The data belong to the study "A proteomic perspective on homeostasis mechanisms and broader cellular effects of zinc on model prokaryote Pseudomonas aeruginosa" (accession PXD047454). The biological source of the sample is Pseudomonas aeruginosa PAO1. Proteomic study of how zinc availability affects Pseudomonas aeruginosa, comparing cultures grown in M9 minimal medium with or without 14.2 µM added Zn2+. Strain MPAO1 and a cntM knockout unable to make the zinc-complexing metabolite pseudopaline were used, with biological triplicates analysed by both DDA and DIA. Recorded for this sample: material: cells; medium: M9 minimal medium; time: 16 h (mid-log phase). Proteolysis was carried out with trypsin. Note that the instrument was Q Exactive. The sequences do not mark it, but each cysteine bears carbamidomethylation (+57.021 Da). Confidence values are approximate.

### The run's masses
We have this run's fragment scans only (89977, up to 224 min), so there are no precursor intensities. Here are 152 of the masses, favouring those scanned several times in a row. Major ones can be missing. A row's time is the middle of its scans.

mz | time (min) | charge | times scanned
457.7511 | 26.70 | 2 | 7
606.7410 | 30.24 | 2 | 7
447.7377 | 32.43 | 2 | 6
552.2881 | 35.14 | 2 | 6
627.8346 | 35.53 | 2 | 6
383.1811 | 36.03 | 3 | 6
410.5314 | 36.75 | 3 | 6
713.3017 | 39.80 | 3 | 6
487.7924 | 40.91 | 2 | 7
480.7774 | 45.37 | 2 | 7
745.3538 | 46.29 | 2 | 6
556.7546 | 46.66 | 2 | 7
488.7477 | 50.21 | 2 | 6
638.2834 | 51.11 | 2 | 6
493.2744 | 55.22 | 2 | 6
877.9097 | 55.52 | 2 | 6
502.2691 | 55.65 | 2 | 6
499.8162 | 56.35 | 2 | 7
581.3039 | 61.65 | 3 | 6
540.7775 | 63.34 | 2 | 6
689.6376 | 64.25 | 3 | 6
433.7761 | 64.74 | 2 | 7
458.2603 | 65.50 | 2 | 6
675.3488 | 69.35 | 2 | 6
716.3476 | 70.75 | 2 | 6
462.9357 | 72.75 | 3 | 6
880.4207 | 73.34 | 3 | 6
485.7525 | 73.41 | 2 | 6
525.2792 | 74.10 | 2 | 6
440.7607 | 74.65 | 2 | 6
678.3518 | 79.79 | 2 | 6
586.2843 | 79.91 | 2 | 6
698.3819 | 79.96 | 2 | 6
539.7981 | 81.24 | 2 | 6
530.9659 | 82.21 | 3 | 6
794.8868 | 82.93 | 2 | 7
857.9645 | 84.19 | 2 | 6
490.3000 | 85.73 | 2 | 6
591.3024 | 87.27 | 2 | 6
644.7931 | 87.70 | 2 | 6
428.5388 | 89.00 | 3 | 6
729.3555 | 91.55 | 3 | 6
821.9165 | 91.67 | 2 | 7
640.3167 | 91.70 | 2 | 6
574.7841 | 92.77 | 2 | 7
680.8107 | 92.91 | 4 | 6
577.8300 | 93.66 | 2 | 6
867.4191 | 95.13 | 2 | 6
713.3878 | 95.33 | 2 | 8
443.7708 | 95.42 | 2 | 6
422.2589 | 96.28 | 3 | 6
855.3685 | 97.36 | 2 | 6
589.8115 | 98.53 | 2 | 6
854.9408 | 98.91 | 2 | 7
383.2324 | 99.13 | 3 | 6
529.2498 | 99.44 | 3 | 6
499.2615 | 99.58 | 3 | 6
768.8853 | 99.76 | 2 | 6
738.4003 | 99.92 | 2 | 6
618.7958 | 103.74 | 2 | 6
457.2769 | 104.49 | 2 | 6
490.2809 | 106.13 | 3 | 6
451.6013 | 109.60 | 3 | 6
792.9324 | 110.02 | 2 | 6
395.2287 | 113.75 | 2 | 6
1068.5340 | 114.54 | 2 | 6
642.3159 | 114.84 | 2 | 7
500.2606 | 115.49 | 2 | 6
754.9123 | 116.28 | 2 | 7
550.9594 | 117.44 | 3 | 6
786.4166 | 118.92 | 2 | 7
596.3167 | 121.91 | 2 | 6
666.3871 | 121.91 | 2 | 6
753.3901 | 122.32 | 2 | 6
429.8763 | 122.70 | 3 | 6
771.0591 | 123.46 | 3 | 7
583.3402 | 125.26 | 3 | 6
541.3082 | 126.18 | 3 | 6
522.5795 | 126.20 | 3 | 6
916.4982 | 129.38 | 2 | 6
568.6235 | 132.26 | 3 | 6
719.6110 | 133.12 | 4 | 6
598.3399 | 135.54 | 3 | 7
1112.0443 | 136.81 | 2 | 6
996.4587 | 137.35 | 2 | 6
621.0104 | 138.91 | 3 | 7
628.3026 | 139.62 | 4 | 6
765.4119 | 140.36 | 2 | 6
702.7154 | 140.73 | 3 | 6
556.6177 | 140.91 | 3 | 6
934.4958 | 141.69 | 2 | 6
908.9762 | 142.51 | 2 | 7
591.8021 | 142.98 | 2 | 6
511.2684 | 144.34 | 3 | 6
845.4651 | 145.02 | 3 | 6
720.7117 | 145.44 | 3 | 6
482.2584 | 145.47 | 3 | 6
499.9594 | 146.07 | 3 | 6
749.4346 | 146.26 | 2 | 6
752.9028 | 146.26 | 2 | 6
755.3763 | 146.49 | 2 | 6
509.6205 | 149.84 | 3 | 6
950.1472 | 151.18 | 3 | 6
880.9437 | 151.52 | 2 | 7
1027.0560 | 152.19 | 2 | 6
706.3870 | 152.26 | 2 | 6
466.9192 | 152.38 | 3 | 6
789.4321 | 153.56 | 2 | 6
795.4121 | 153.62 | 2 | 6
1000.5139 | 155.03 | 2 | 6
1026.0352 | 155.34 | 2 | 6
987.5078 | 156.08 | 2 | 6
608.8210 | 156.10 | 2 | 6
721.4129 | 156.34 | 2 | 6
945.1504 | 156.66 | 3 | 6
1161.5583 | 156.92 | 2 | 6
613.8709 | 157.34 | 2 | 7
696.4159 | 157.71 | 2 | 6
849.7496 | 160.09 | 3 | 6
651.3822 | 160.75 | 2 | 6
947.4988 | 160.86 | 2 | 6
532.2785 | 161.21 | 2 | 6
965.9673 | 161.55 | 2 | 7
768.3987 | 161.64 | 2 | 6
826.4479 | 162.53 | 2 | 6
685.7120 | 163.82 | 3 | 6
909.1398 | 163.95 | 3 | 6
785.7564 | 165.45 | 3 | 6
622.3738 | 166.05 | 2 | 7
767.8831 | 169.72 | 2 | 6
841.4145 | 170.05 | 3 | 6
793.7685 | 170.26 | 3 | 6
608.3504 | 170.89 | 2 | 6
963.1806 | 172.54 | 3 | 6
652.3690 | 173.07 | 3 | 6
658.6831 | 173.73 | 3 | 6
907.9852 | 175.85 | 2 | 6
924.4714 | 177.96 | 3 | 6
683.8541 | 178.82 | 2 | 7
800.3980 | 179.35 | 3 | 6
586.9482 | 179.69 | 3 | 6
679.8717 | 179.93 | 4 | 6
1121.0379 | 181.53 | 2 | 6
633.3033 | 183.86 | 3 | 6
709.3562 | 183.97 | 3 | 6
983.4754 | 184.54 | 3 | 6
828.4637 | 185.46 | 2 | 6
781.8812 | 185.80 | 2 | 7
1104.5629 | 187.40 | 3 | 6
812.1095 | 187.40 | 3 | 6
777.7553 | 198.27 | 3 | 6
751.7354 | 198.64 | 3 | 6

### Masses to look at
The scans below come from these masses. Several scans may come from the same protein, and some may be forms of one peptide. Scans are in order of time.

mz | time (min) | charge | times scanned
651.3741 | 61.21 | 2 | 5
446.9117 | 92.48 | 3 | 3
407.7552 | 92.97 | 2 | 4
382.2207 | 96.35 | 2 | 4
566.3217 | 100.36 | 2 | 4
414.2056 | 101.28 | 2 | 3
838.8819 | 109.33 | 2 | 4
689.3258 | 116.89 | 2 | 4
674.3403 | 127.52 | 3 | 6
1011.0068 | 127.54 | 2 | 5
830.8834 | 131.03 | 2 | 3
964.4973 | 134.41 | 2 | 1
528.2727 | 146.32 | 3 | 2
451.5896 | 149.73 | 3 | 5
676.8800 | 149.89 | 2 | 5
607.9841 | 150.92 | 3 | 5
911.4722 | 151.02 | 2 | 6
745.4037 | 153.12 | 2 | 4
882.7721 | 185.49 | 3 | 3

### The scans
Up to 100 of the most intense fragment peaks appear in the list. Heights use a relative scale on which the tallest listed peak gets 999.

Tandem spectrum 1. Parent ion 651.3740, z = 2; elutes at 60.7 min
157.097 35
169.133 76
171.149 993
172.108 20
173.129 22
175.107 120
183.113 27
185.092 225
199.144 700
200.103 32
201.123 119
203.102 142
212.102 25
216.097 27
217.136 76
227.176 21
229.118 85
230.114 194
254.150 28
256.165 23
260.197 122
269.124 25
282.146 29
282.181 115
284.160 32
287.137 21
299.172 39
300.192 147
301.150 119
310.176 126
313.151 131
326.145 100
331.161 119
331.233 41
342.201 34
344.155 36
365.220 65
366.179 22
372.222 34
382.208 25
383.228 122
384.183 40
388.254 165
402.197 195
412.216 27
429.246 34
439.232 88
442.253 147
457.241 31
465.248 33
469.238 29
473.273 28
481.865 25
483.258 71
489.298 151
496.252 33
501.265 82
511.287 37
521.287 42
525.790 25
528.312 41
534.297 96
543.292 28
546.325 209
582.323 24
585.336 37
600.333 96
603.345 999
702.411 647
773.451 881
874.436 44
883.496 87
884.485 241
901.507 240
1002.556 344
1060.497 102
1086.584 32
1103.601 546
Fragment matches: y2 +LK (260.197), y3 +A (331.233), y4 +G (388.254), y5 +T (489.298), y6 +G (546.325), y7 +G (603.345), y8 +V (702.411), y9 +A (773.451), y10 +Q (901.507), y11 +T (1002.556), y12 +T (1103.601), b2 +VV (199.144), b3 +T (300.192), b6 +TQA (600.333), y6-H2O (528.312), y7-H2O (585.336), y10-H2O (883.496), y10-NH3 (884.485), y10-H2O^2 (442.253), y12-NH3 (1086.584), b3-H2O (282.181), b4-H2O (383.228), b5-H2O (511.287), b6-H2O (582.323), a2 (171.149), internal VG (157.097), internal QA-CO (172.108), internal VT-CO (173.129), internal TT-CO (175.107), internal VT-H2O (183.113), internal TT-H2O (185.092), internal QA (200.103), internal VT (201.123), internal TT (203.102), internal TQ-H2O (212.102), internal GGT (216.097), internal TQ (230.114), internal GTGA (287.137), internal QAV (299.172), internal TQA (301.150), internal TTQ-H2O (313.151), internal TTQ (331.161), internal TTQA (402.197)
Best hit: VVTTQAVGGTGALK (very high, 99%)
Source protein: Aspartate aminotransferase (aspC, P72173)

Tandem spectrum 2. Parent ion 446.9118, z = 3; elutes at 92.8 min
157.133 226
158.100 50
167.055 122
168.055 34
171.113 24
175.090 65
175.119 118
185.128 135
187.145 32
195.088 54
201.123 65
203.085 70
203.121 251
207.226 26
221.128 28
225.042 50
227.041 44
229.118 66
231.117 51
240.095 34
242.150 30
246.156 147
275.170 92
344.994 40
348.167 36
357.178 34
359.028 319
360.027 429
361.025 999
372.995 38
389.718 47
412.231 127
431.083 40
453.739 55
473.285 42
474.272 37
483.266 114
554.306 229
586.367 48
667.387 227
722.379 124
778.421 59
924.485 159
Fragment matches: y3 +GAK (275.170), y4 +H (412.231), y5 +A (483.266), y6 +A (554.306), y7 +L (667.387), y9 +EQ (924.485), b2 +LA (185.128), y2-NH3 (201.123), y8-NH3 (778.421), y8-NH3^2 (389.718), y9-H2O^2 (453.739), a2 (157.133), internal VEQ (357.178)
Best hit: LAMVEQLAAHGAK (very high, 99%)
Source protein: Aspartate aminotransferase (aspC, P72173)

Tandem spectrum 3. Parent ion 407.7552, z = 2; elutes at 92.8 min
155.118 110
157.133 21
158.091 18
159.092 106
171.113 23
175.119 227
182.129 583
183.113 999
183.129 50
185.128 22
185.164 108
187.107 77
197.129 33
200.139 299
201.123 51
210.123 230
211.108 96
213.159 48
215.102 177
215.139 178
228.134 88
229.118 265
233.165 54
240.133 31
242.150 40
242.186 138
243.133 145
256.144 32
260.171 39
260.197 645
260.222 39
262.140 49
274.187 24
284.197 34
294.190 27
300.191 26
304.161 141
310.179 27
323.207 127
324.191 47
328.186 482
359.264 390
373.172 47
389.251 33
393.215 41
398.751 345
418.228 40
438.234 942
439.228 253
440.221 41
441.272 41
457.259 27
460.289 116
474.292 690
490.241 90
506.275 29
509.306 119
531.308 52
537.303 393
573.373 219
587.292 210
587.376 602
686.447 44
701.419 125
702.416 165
Fragment matches: y2 +LK (260.197), y3 +V (359.264), y4 +D (474.292), y5 +L (587.376), y5^2 (294.190), y6 +V (686.447), b2 +QV (228.134), y2-H2O (242.186), b2-H2O (210.123), b2-NH3 (211.108), b3-H2O (323.207), b3-NH3 (324.191), b4-H2O (438.234), b5-H2O (537.303), a2 (200.139), p-H2O^2 (398.751), internal VL-CO (185.164), internal DV-CO (187.107), internal LD-CO (201.123), internal VL (213.159), internal DV (215.102), internal LD (229.118), internal VLD (328.186), internal LDVL (441.272)
Best hit: QVLDVLK (low, 50%) or QVLDVIK (low, 50%)
Source protein: Aspartate aminotransferase (aspC, P72173)
Looks chimeric with: LELALTR (2+), giving y1 (175.119), b2 (243.133), y3 (389.251), y4 (460.289), y5 (573.373), y6 (702.416)

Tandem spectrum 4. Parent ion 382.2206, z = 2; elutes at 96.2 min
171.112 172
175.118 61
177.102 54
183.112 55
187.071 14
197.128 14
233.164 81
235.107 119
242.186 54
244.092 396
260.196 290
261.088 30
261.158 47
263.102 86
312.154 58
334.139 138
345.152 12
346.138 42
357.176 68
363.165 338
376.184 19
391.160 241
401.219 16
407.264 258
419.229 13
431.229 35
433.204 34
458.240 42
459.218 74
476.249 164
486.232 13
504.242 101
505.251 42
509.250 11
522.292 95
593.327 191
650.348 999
Fragment matches: y2 +LK (260.196), y3 +F (407.264), y4 +D (522.292), y5 +A (593.327), y6 +G (650.348), b2 +LG (171.112), b4 +AD (357.176), b5 +F (504.242), y2-H2O (242.186), b5-H2O (486.232), a5 (476.249), internal AD (187.071), internal FL-CO (233.164), internal DF-CO (235.107), internal GAD (244.092), internal FL (261.158), internal DF (263.102), internal ADF (334.139), internal DFL (376.184), internal GADF (391.160)
Best hit: LGADFLK (very high, 99%)
Source protein: Aspartate aminotransferase (aspC, P72173)

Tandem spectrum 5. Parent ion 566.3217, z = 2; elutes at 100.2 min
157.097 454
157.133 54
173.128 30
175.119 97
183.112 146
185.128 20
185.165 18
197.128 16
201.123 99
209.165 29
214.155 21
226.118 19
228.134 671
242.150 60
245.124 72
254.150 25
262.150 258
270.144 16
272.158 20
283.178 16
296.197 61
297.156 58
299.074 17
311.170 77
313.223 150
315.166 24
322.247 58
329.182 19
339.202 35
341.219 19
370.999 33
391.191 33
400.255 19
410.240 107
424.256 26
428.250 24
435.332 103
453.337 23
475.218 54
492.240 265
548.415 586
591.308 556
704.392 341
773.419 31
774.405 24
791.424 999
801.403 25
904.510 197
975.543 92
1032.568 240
Fragment matches: y1 +R (175.119), y2 +S (262.150), y3 +E (391.191), y4 +T (492.240), y5 +V (591.308), y6 +I (704.392), y7 +S (791.424), y8 +L (904.510), y9 +A (975.543), y10 +G (1032.568), b2 +VG (157.097), b3 +A (228.134), b4 +L (341.219), b5 +S (428.250), y2-NH3 (245.124), y4-NH3 (475.218), y7-H2O (773.419), b5-H2O (410.240), a4 (313.223), a5 (400.255), internal AL-CO (157.133), internal LS-CO (173.128), internal LS-H2O (183.112), internal AL (185.128), internal LS (201.123), internal GAL (242.150), internal ALS-H2O (254.150), internal ALS (272.158), internal GALS (329.182)
Best hit: VGALSIVTESR (very high, 99%)
Source protein: Aspartate aminotransferase (aspC, P72173)

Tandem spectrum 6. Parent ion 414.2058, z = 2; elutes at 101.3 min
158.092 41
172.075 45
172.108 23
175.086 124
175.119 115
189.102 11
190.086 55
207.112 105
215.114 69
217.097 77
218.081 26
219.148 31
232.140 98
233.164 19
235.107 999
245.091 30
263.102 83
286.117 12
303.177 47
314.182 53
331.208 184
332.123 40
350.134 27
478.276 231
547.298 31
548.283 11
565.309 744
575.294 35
Fragment matches: y1 +R (175.119), y2 +G (232.140), y3 +V (331.208), y4 +F (478.276), y5 +S (565.309), b2 +DF (263.102), b3 +S (350.134), y1-NH3 (158.092), y2-NH3 (215.114), y3-NH3 (314.182), y5-H2O (547.298), y5-NH3 (548.283), b2-H2O (245.091), b3-H2O (332.123), a2 (235.107)
Best hit: DFSFVGR (very high, 99%)
Source protein: Aspartate aminotransferase (aspC, P72173)

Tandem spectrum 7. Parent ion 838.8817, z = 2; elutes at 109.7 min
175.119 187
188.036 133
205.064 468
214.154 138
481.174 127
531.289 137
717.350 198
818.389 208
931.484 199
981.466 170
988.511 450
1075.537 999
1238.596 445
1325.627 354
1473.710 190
Fragment matches: y1 +R (175.119), y4 +QVE (531.289), y6 +AD (717.350), y7 +T (818.389), y8 +L (931.484), y9 +G (988.511), y10 +S (1075.537), y11 +Y (1238.596), y12 +S (1325.627), b2 +GM(ox) (205.064)
Best hit: GM(ox)FSYSGLTADQVER (very high, 99%)
Source protein: Aspartate aminotransferase (aspC, P72173)

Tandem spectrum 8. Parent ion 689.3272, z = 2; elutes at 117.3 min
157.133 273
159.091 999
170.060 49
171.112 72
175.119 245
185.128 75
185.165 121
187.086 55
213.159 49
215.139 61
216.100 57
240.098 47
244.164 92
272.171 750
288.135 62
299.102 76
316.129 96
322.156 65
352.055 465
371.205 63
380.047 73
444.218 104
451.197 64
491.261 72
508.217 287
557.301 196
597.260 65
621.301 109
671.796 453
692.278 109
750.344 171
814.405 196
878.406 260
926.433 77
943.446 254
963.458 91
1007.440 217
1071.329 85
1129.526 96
Fragment matches: y1 +R (175.119), y2 +M(ox) (322.156), y3 +E (451.197), y4 +G (508.217), y5 +L (621.301), y6 +E (750.344), y7 +Q (878.406), y8 +E (1007.440), y9^2 +W (597.260), b2 +AL (185.128), b3 +W (371.205), y4-CH4SO (444.218), y5-CH4SO (557.301), y7-CH4SO (814.405), y8-CH4SO (943.446), y9-CH4SO (1129.526), a2 (157.133), internal LG (171.112), internal WE-CO (288.135), internal WE (316.129), Imm-W (159.091)
Best hit: ALWEQELGEM(ox)R (very high, 99%)
Source protein: Aspartate aminotransferase (aspC, P72173)

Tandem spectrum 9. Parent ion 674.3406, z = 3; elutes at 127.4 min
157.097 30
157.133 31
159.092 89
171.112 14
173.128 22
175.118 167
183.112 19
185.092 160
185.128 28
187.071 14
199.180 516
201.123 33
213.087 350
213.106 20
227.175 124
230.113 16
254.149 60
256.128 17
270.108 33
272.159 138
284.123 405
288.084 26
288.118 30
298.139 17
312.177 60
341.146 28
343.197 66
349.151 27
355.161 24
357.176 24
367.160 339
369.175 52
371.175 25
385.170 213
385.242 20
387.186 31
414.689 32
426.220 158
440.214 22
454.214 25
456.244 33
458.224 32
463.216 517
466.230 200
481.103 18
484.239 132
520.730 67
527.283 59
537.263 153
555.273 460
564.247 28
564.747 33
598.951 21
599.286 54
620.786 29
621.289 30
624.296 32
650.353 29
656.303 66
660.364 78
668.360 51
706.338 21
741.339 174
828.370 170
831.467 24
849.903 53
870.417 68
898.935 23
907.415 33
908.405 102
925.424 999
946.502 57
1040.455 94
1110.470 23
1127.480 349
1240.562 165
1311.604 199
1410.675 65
Fragment matches: y1 +R (175.118), y2 +H (312.177), y3 +N (426.220), y5 +WE (741.339), y5^2 (371.175), y6 +S (828.370), y6^2 (414.689), y7 +P (925.424), y7^2 (463.216), y8 +D (1040.455), y8^2 (520.730), y9 +S (1127.480), y9^2 (564.247), y10 +I (1240.562), y10^2 (620.786), y11 +A (1311.604), y11^2 (656.303), y12 +V (1410.675), y16^3 (598.951), b2 +LL (227.175), y7-H2O (907.415), y7-NH3 (908.405), y7-H2O^2 (454.214), y9-NH3 (1110.470), a2 (199.180), internal PS-CO (157.097), internal AI-CO (157.133), internal VA (171.112), internal TV-CO (173.128), internal TV-H2O (183.112), internal PS (185.092), internal AI (185.128), internal DA (187.071), internal TV (201.123), internal PD (213.087), internal ATV-H2O (254.149), internal DAT-H2O (270.108), internal ATV (272.159), internal PDA (284.123), internal DAT (288.118), internal ATVA (343.197), internal PDAT (385.170), internal TVAI (385.242), internal DATV (387.186), internal PDATV (484.239), internal PDATVA (555.273), Imm-W (159.092), y9^2 iso1 (564.747), y10^2 iso1 (621.289)
Best hit: LLPDATVAISDPSWENHR (very high, 99%)
Source protein: Aspartate aminotransferase (aspC, P72173)

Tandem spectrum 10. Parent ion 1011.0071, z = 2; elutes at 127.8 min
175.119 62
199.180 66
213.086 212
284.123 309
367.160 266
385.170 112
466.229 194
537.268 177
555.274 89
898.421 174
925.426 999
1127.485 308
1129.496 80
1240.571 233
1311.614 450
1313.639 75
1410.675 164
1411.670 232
The same neutral mass as scan 9, in a different charge state and at about the same time. Shared peaks include that scan's y1, y7, y9, y10, y11 and y12.
Fragment matches: y1 +R (175.119), y7 (925.426), y9 +SD (1127.485), y10 +I (1240.571), y11 +A (1311.614), y12 +V (1410.675), a2 (199.180), internal PD (213.086), internal PDA (284.123), internal PDAT (385.170), internal PDATVA (555.274), y12 iso1 (1411.670)
Best hit: LLPDATVAISDPSWENHR (high, 90%)
Source protein: Aspartate aminotransferase (aspC, P72173)

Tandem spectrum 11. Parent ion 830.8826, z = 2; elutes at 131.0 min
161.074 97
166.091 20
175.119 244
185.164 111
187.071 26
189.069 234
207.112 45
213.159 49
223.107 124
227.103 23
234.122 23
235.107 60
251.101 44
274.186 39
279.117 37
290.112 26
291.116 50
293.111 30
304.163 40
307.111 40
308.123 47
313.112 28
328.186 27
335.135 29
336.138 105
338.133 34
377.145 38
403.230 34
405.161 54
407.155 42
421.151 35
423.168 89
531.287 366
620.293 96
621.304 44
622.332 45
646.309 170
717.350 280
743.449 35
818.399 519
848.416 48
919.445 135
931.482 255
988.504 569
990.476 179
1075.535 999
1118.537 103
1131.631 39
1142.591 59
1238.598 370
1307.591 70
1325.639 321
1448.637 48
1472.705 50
Against scan 7, this peptide measures about 16.00 Da lighter. Shared peaks include scan 7's y4, y6, y7, y8, y9, y10, y11 and y12. Shifted by that mass: scan 7's b2 to 189.069.
Fragment matches: y1 +R (175.119), y2 +E (304.163), y3 +V (403.230), y4 +Q (531.287), y5 +D (646.309), y6 +A (717.350), y7 +T (818.399), y8 +L (931.482), y9 +G (988.504), y10 +S (1075.535), y11 +Y (1238.598), y12 +S (1325.639), y13 +F (1472.705), b2 +GM (189.069), b3 +F (336.138), b4 +S (423.168), b4-H2O (405.161), a2 (161.074), internal AD (187.071), internal FS-CO (207.112), internal SY-CO (223.107), internal FS (235.107), internal SY (251.101), internal MF (279.117), internal YSG-H2O (290.112), internal YSG (308.123), internal SYS (338.133)
Best hit: GMFSYSGLTADQVER (very high, 99%)
Source protein: Aspartate aminotransferase (aspC, P72173)
Looks chimeric with: LVDSQQAALDCWVR (2+), giving b2 (213.159), y2 (274.186), b3 (328.186), y4 (620.293), y7 (919.445), y8 (990.476), y9 (1118.537)

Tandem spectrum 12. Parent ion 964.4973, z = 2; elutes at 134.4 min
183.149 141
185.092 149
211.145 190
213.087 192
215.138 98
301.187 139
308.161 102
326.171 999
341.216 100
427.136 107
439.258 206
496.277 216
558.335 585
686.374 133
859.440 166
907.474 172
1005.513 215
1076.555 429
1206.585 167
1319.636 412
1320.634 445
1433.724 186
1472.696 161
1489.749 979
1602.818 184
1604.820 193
Fragment matches: y3 +PGK (301.187), y5 +TR (558.335), y9 (1005.513), y10 +A (1076.555), y12 +NE (1319.636), y14 +GL (1489.749), y15 +L (1602.818), b2 +DP (213.087), b3 +I (326.171), b4 +L (439.258), b5 +G (496.277), y14-NH3 (1472.696), b3-H2O (308.161), a2 (185.092), internal PI-CO (183.149), internal PI (211.145), y12 iso1 (1320.634)
Best hit: DPILGLNEAFNADTRPGK (very high, 99%)
Source protein: Aspartate aminotransferase (aspC, P72173)

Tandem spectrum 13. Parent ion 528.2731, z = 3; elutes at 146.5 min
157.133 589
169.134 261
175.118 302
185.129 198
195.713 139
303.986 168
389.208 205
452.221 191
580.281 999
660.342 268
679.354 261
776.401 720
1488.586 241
Fragment matches: y1 +R (175.118), y3 +NY (452.221), y4 +Q (580.281), y5 +V (679.354), y6 +P (776.401), b2 +AL (185.129), b7 (660.342), a2 (157.133)
Best hit: ALFEAAGFPVQNYR (very high, 99%)
Source protein: Aspartate aminotransferase (aspC, P72173)

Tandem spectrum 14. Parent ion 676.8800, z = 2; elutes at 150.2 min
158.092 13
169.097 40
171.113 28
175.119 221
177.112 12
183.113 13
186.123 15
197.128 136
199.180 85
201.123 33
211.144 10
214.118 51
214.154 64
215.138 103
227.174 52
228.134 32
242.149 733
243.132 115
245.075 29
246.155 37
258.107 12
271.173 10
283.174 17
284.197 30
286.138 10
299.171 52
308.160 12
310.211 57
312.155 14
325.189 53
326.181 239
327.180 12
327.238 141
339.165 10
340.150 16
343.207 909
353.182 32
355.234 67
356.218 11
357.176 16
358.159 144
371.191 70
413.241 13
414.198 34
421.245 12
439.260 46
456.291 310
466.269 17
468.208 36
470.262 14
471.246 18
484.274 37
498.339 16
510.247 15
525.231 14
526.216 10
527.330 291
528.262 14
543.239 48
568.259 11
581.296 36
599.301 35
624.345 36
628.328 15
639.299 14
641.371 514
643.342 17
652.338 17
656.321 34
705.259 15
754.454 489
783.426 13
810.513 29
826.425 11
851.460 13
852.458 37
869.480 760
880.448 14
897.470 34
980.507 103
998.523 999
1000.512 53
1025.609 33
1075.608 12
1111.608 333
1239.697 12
Fragment matches: y1 +R (175.119), y2 +A (246.155), y3 +P (343.207), y4 +L (456.291), y5 +A (527.330), y6 +N (641.371), y7 +L (754.454), y8 +D (869.480), y9 +E (998.523), y10 +L (1111.608), b3 +AGL (242.149), b4 +L (355.234), b5 +E (484.274), b6 +D (599.301), b8 +LN (826.425), b9 +A (897.470), y1-NH3 (158.092), y3-NH3 (326.181), y4-NH3 (439.260), y6-NH3 (624.345), y8-NH3 (852.458), y9-H2O (980.507), b5-H2O (466.269), b6-H2O (581.296), a3 (214.154), a4 (327.238), internal PA (169.097), internal GL (171.113), internal LL-CO (199.180), internal LP (211.144), internal LE-CO (215.138), internal LL (227.174), internal LN (228.134), internal LE (243.132), internal ED (245.075), internal GLL (284.197), internal LNA (299.171), internal LED-H2O (340.150), internal LLE (356.218), internal LED (358.159), internal GLLE (413.241), internal DLNA (414.198), internal LLED (471.246)
Best hit: AGLLEDLNALPAR (very high, 99%)
Source protein: Aspartate aminotransferase (aspC, P72173)

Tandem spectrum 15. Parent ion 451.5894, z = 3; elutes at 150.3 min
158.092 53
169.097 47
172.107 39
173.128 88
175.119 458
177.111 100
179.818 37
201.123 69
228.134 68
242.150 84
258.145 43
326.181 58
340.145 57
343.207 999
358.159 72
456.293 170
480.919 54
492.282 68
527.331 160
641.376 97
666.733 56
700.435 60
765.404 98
Same neutral mass as scan 14, in a different charge state and at about the same time. The peaks in common include that scan's b3, y1, y3, y4, y5 and y6.
Fragment matches: y1 +R (175.119), y3 +PA (343.207), y3^2 (172.107), y4 +L (456.293), y5 +A (527.331), y6 +N (641.376), b3 +AGL (242.150), y1-NH3 (158.092), y3-NH3 (326.181), internal PA (169.097), internal LN (228.134), internal LED (358.159)
Best hit: AGLLEDLNALPAR (very high, 99%)
Source protein: Aspartate aminotransferase (aspC, P72173)

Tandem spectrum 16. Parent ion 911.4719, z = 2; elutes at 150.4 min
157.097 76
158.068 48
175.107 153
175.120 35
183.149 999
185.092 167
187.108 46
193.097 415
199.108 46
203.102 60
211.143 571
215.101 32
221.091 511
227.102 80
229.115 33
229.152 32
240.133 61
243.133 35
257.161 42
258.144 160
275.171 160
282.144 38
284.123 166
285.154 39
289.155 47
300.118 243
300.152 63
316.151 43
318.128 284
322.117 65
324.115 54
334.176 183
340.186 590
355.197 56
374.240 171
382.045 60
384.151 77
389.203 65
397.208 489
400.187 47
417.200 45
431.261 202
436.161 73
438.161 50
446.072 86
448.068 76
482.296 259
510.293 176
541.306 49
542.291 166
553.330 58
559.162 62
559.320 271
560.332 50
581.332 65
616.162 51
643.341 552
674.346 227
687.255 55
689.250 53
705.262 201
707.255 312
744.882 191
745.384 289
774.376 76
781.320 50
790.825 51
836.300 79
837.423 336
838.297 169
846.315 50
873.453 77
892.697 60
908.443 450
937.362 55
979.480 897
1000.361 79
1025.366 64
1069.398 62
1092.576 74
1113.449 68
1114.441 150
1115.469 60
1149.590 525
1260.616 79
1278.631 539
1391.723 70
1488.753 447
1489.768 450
Fragment matches: y2 +QK (275.171), y3 +V (374.240), y4 +G (431.261), y5 +Q (559.320), y6 +D (674.346), y8 +AY (908.443), y9 +A (979.480), y10 +I (1092.576), y11 +G (1149.590), y12 +E (1278.631), y13 +I (1391.723), y14 +P (1488.753), y14^2 (744.882), b2 +GY (221.091), b3 +L (334.176), y2-H2O (257.161), y2-NH3 (258.144), y5-NH3 (542.291), y12-H2O (1260.616), a2 (193.097), internal GV (157.097), internal LP-CO (183.149), internal LP (211.143), internal IE (243.133), internal QGV (285.154), internal PIE (340.186), internal PIEG (397.208), internal PIEGI (510.293), internal PIEGIA (581.332), y14^2 iso1 (745.384), y14 iso1 (1489.768)
Best hit: GYLPIEGIAAYDQGVQK (very high, 99%)
Source protein: Aspartate aminotransferase (aspC, P72173)

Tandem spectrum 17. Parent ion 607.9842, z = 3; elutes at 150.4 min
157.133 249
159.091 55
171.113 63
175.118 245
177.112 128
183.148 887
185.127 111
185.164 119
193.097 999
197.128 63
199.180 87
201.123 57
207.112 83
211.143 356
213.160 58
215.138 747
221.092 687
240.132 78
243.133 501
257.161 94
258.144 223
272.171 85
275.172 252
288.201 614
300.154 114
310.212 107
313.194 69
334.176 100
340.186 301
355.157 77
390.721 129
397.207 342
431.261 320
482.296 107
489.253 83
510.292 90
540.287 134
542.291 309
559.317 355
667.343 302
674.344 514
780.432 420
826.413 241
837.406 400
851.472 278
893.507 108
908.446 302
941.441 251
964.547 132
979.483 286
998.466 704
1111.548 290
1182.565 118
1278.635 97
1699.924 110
The same neutral mass as scan 16, at another charge and at about the same time. Shared peaks include that scan's b3, y2, y4, y5, y6, y8, y9 and y12.
Fragment matches: y2 +QK (275.172), y4 +GV (431.261), y5 +Q (559.317), y6 +D (674.344), y7 +Y (837.406), y8 +A (908.446), y9 +A (979.483), y12 +EGI (1278.635), b2 +GY (221.092), b3 +L (334.176), y2-H2O (257.161), y2-NH3 (258.144), y5-NH3 (542.291), a2 (193.097), internal IEG (300.154), internal PIE (340.186), internal PIEG (397.207), internal PIEGI (510.292)
Best hit: GYLPIEGIAAYDQGVQK (very high, 99%)
Source protein: Aspartate aminotransferase (aspC, P72173)
Looks chimeric with: ELILGVRPEQIALGDGSAAHDLR (4+), giving y1 (175.118), b2 (243.133), y2 (288.201), y4 (540.287), y8 (826.413), y9 (941.441), y10 (998.466), y11 (1111.548)

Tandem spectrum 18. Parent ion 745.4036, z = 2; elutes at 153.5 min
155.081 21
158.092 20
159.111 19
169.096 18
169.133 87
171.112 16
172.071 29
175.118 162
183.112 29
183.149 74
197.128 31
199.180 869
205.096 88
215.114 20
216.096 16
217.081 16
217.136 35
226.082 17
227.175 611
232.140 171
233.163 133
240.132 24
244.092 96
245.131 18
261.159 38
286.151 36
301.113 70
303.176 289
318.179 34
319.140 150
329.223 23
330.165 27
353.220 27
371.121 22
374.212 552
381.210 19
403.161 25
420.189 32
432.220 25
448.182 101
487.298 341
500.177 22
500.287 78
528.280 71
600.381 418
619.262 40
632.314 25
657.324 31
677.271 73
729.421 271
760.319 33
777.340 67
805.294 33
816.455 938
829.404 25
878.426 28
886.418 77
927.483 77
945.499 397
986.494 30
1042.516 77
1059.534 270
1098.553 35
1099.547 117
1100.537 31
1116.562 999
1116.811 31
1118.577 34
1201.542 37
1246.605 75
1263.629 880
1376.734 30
Fragment matches: y1 +R (175.118), y2 +G (232.140), y3 +A (303.176), y4 +A (374.212), y5 +L (487.298), y6 +L (600.381), y7 +E (729.421), y8 +S (816.455), y9 +E (945.499), y10 +N (1059.534), y11 +G (1116.562), y12 +F (1263.629), y12^2 (632.314), b2 +LL (227.175), y1-NH3 (158.092), y2-NH3 (215.114), y3-NH3 (286.151), y9-H2O (927.483), y10-NH3 (1042.516), y11-H2O (1098.553), y12-NH3 (1246.605), b5-NH3 (528.280), b6-NH3 (657.324), a2 (199.180), internal GN (172.071), internal FG (205.096), internal NE-CO (216.096), internal ES (217.081), internal NE-H2O (226.082), internal LF-CO (233.163), internal NE (244.092), internal LF (261.159), internal GNE (301.113), internal LFG (318.179), internal FGN (319.140), internal SEL (330.165), internal LFGN (432.220), internal FGNE (448.182)
Best hit: LLFGNESELLAAGR (very high, 99%)
Source protein: Aspartate aminotransferase (aspC, P72173)

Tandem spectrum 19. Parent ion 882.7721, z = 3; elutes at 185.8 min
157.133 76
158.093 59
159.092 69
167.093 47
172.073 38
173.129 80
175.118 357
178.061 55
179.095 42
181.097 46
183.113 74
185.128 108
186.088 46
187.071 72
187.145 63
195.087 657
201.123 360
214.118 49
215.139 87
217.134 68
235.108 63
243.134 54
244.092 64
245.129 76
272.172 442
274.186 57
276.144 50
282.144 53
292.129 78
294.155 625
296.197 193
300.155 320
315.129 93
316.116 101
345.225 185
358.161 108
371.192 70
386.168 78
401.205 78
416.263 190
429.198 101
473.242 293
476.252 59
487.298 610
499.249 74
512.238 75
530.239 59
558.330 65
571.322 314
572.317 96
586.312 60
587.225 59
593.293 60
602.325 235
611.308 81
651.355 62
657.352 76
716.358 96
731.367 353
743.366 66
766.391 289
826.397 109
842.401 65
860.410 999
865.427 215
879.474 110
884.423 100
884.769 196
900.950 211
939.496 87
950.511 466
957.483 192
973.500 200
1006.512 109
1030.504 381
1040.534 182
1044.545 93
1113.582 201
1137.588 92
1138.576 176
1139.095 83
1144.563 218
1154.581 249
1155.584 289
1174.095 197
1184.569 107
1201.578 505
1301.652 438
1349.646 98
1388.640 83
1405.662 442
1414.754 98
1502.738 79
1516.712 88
Fragment matches: y1 +R (175.118), y2 +V (274.186), y3 +A (345.225), y4 +A (416.263), y5 +A (487.298), y6 +D (602.325), y7 +E (731.367), y8 +E (860.410), y9 +I (973.500), y10 +G (1030.504), y11 +N (1144.563), y12 +G (1201.578), y14 +GF (1405.662), y17^2 +AYQ (884.423), b2 +GH (195.087), b3 +V (294.155), b6 +PFL (651.355), b7 +D (766.391), b8 +I (879.474), b9 +A (950.511), b10 +Y (1113.582), b14 (1502.738), y1-NH3 (158.093), y8-H2O (842.401), y12-NH3 (1184.569), y14-NH3 (1388.640), y15-NH3 (1516.712), b3-H2O (276.144), b14-NH3^2 (743.366), a2 (167.093), internal IA-CO (157.133), internal GN (172.073), internal IA (185.128), internal QG (186.088), internal DA (187.071), internal AAA (214.118), internal IE-CO (215.139), internal PF-CO (217.134), internal AY (235.108), internal IE (243.134), internal PF (245.129), internal YQ (292.129), internal DIA (300.155), internal EDA (316.116), internal GIEE (429.198), internal PFLD (473.242), internal IAYQ (476.252)
Best hit: GHVPFLDIAYQGFGNGIEEDAAAVR (very high, 99%)
Source protein: Aspartate aminotransferase (aspC, P72173)

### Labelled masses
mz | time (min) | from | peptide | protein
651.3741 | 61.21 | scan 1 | VVTTQAVGGTGALK | aspC
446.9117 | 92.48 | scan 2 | LAMVEQLAAHGAK | aspC
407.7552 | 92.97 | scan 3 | QVLDVLK (I or L uncertain) | aspC
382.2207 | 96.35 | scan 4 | LGADFLK | aspC
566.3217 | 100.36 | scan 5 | VGALSIVTESR | aspC
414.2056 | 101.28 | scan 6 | DFSFVGR | aspC
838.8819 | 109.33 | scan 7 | GM(ox)FSYSGLTADQVER | aspC
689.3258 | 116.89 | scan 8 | ALWEQELGEM(ox)R | aspC
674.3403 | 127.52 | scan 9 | LLPDATVAISDPSWENHR | aspC
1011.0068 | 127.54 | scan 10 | LLPDATVAISDPSWENHR | aspC
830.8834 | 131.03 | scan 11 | GMFSYSGLTADQVER | aspC
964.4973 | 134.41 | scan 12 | DPILGLNEAFNADTRPGK | aspC
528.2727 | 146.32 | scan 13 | ALFEAAGFPVQNYR | aspC
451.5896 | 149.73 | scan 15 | AGLLEDLNALPAR | aspC
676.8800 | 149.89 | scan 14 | AGLLEDLNALPAR | aspC
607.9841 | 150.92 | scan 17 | GYLPIEGIAAYDQGVQK | aspC
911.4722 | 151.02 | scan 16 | GYLPIEGIAAYDQGVQK | aspC
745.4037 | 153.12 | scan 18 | LLFGNESELLAAGR | aspC
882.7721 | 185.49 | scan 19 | GHVPFLDIAYQGFGNGIEEDAAAVR | aspC

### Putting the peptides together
- Scans 1, 2, 3, 4, 5, 6, 7, 8, 9, 10, 11, 12, 13, 14, 15, 16, 17, 18 and 19: 15 peptides of Aspartate aminotransferase (aspC, P72173). These scans cover residues 13-30, 66-117, 119-150, 162-174, 198-204, 207-231, 257-267, 307-317, 325-337, 339-345 and 348-362 of its 398 residues.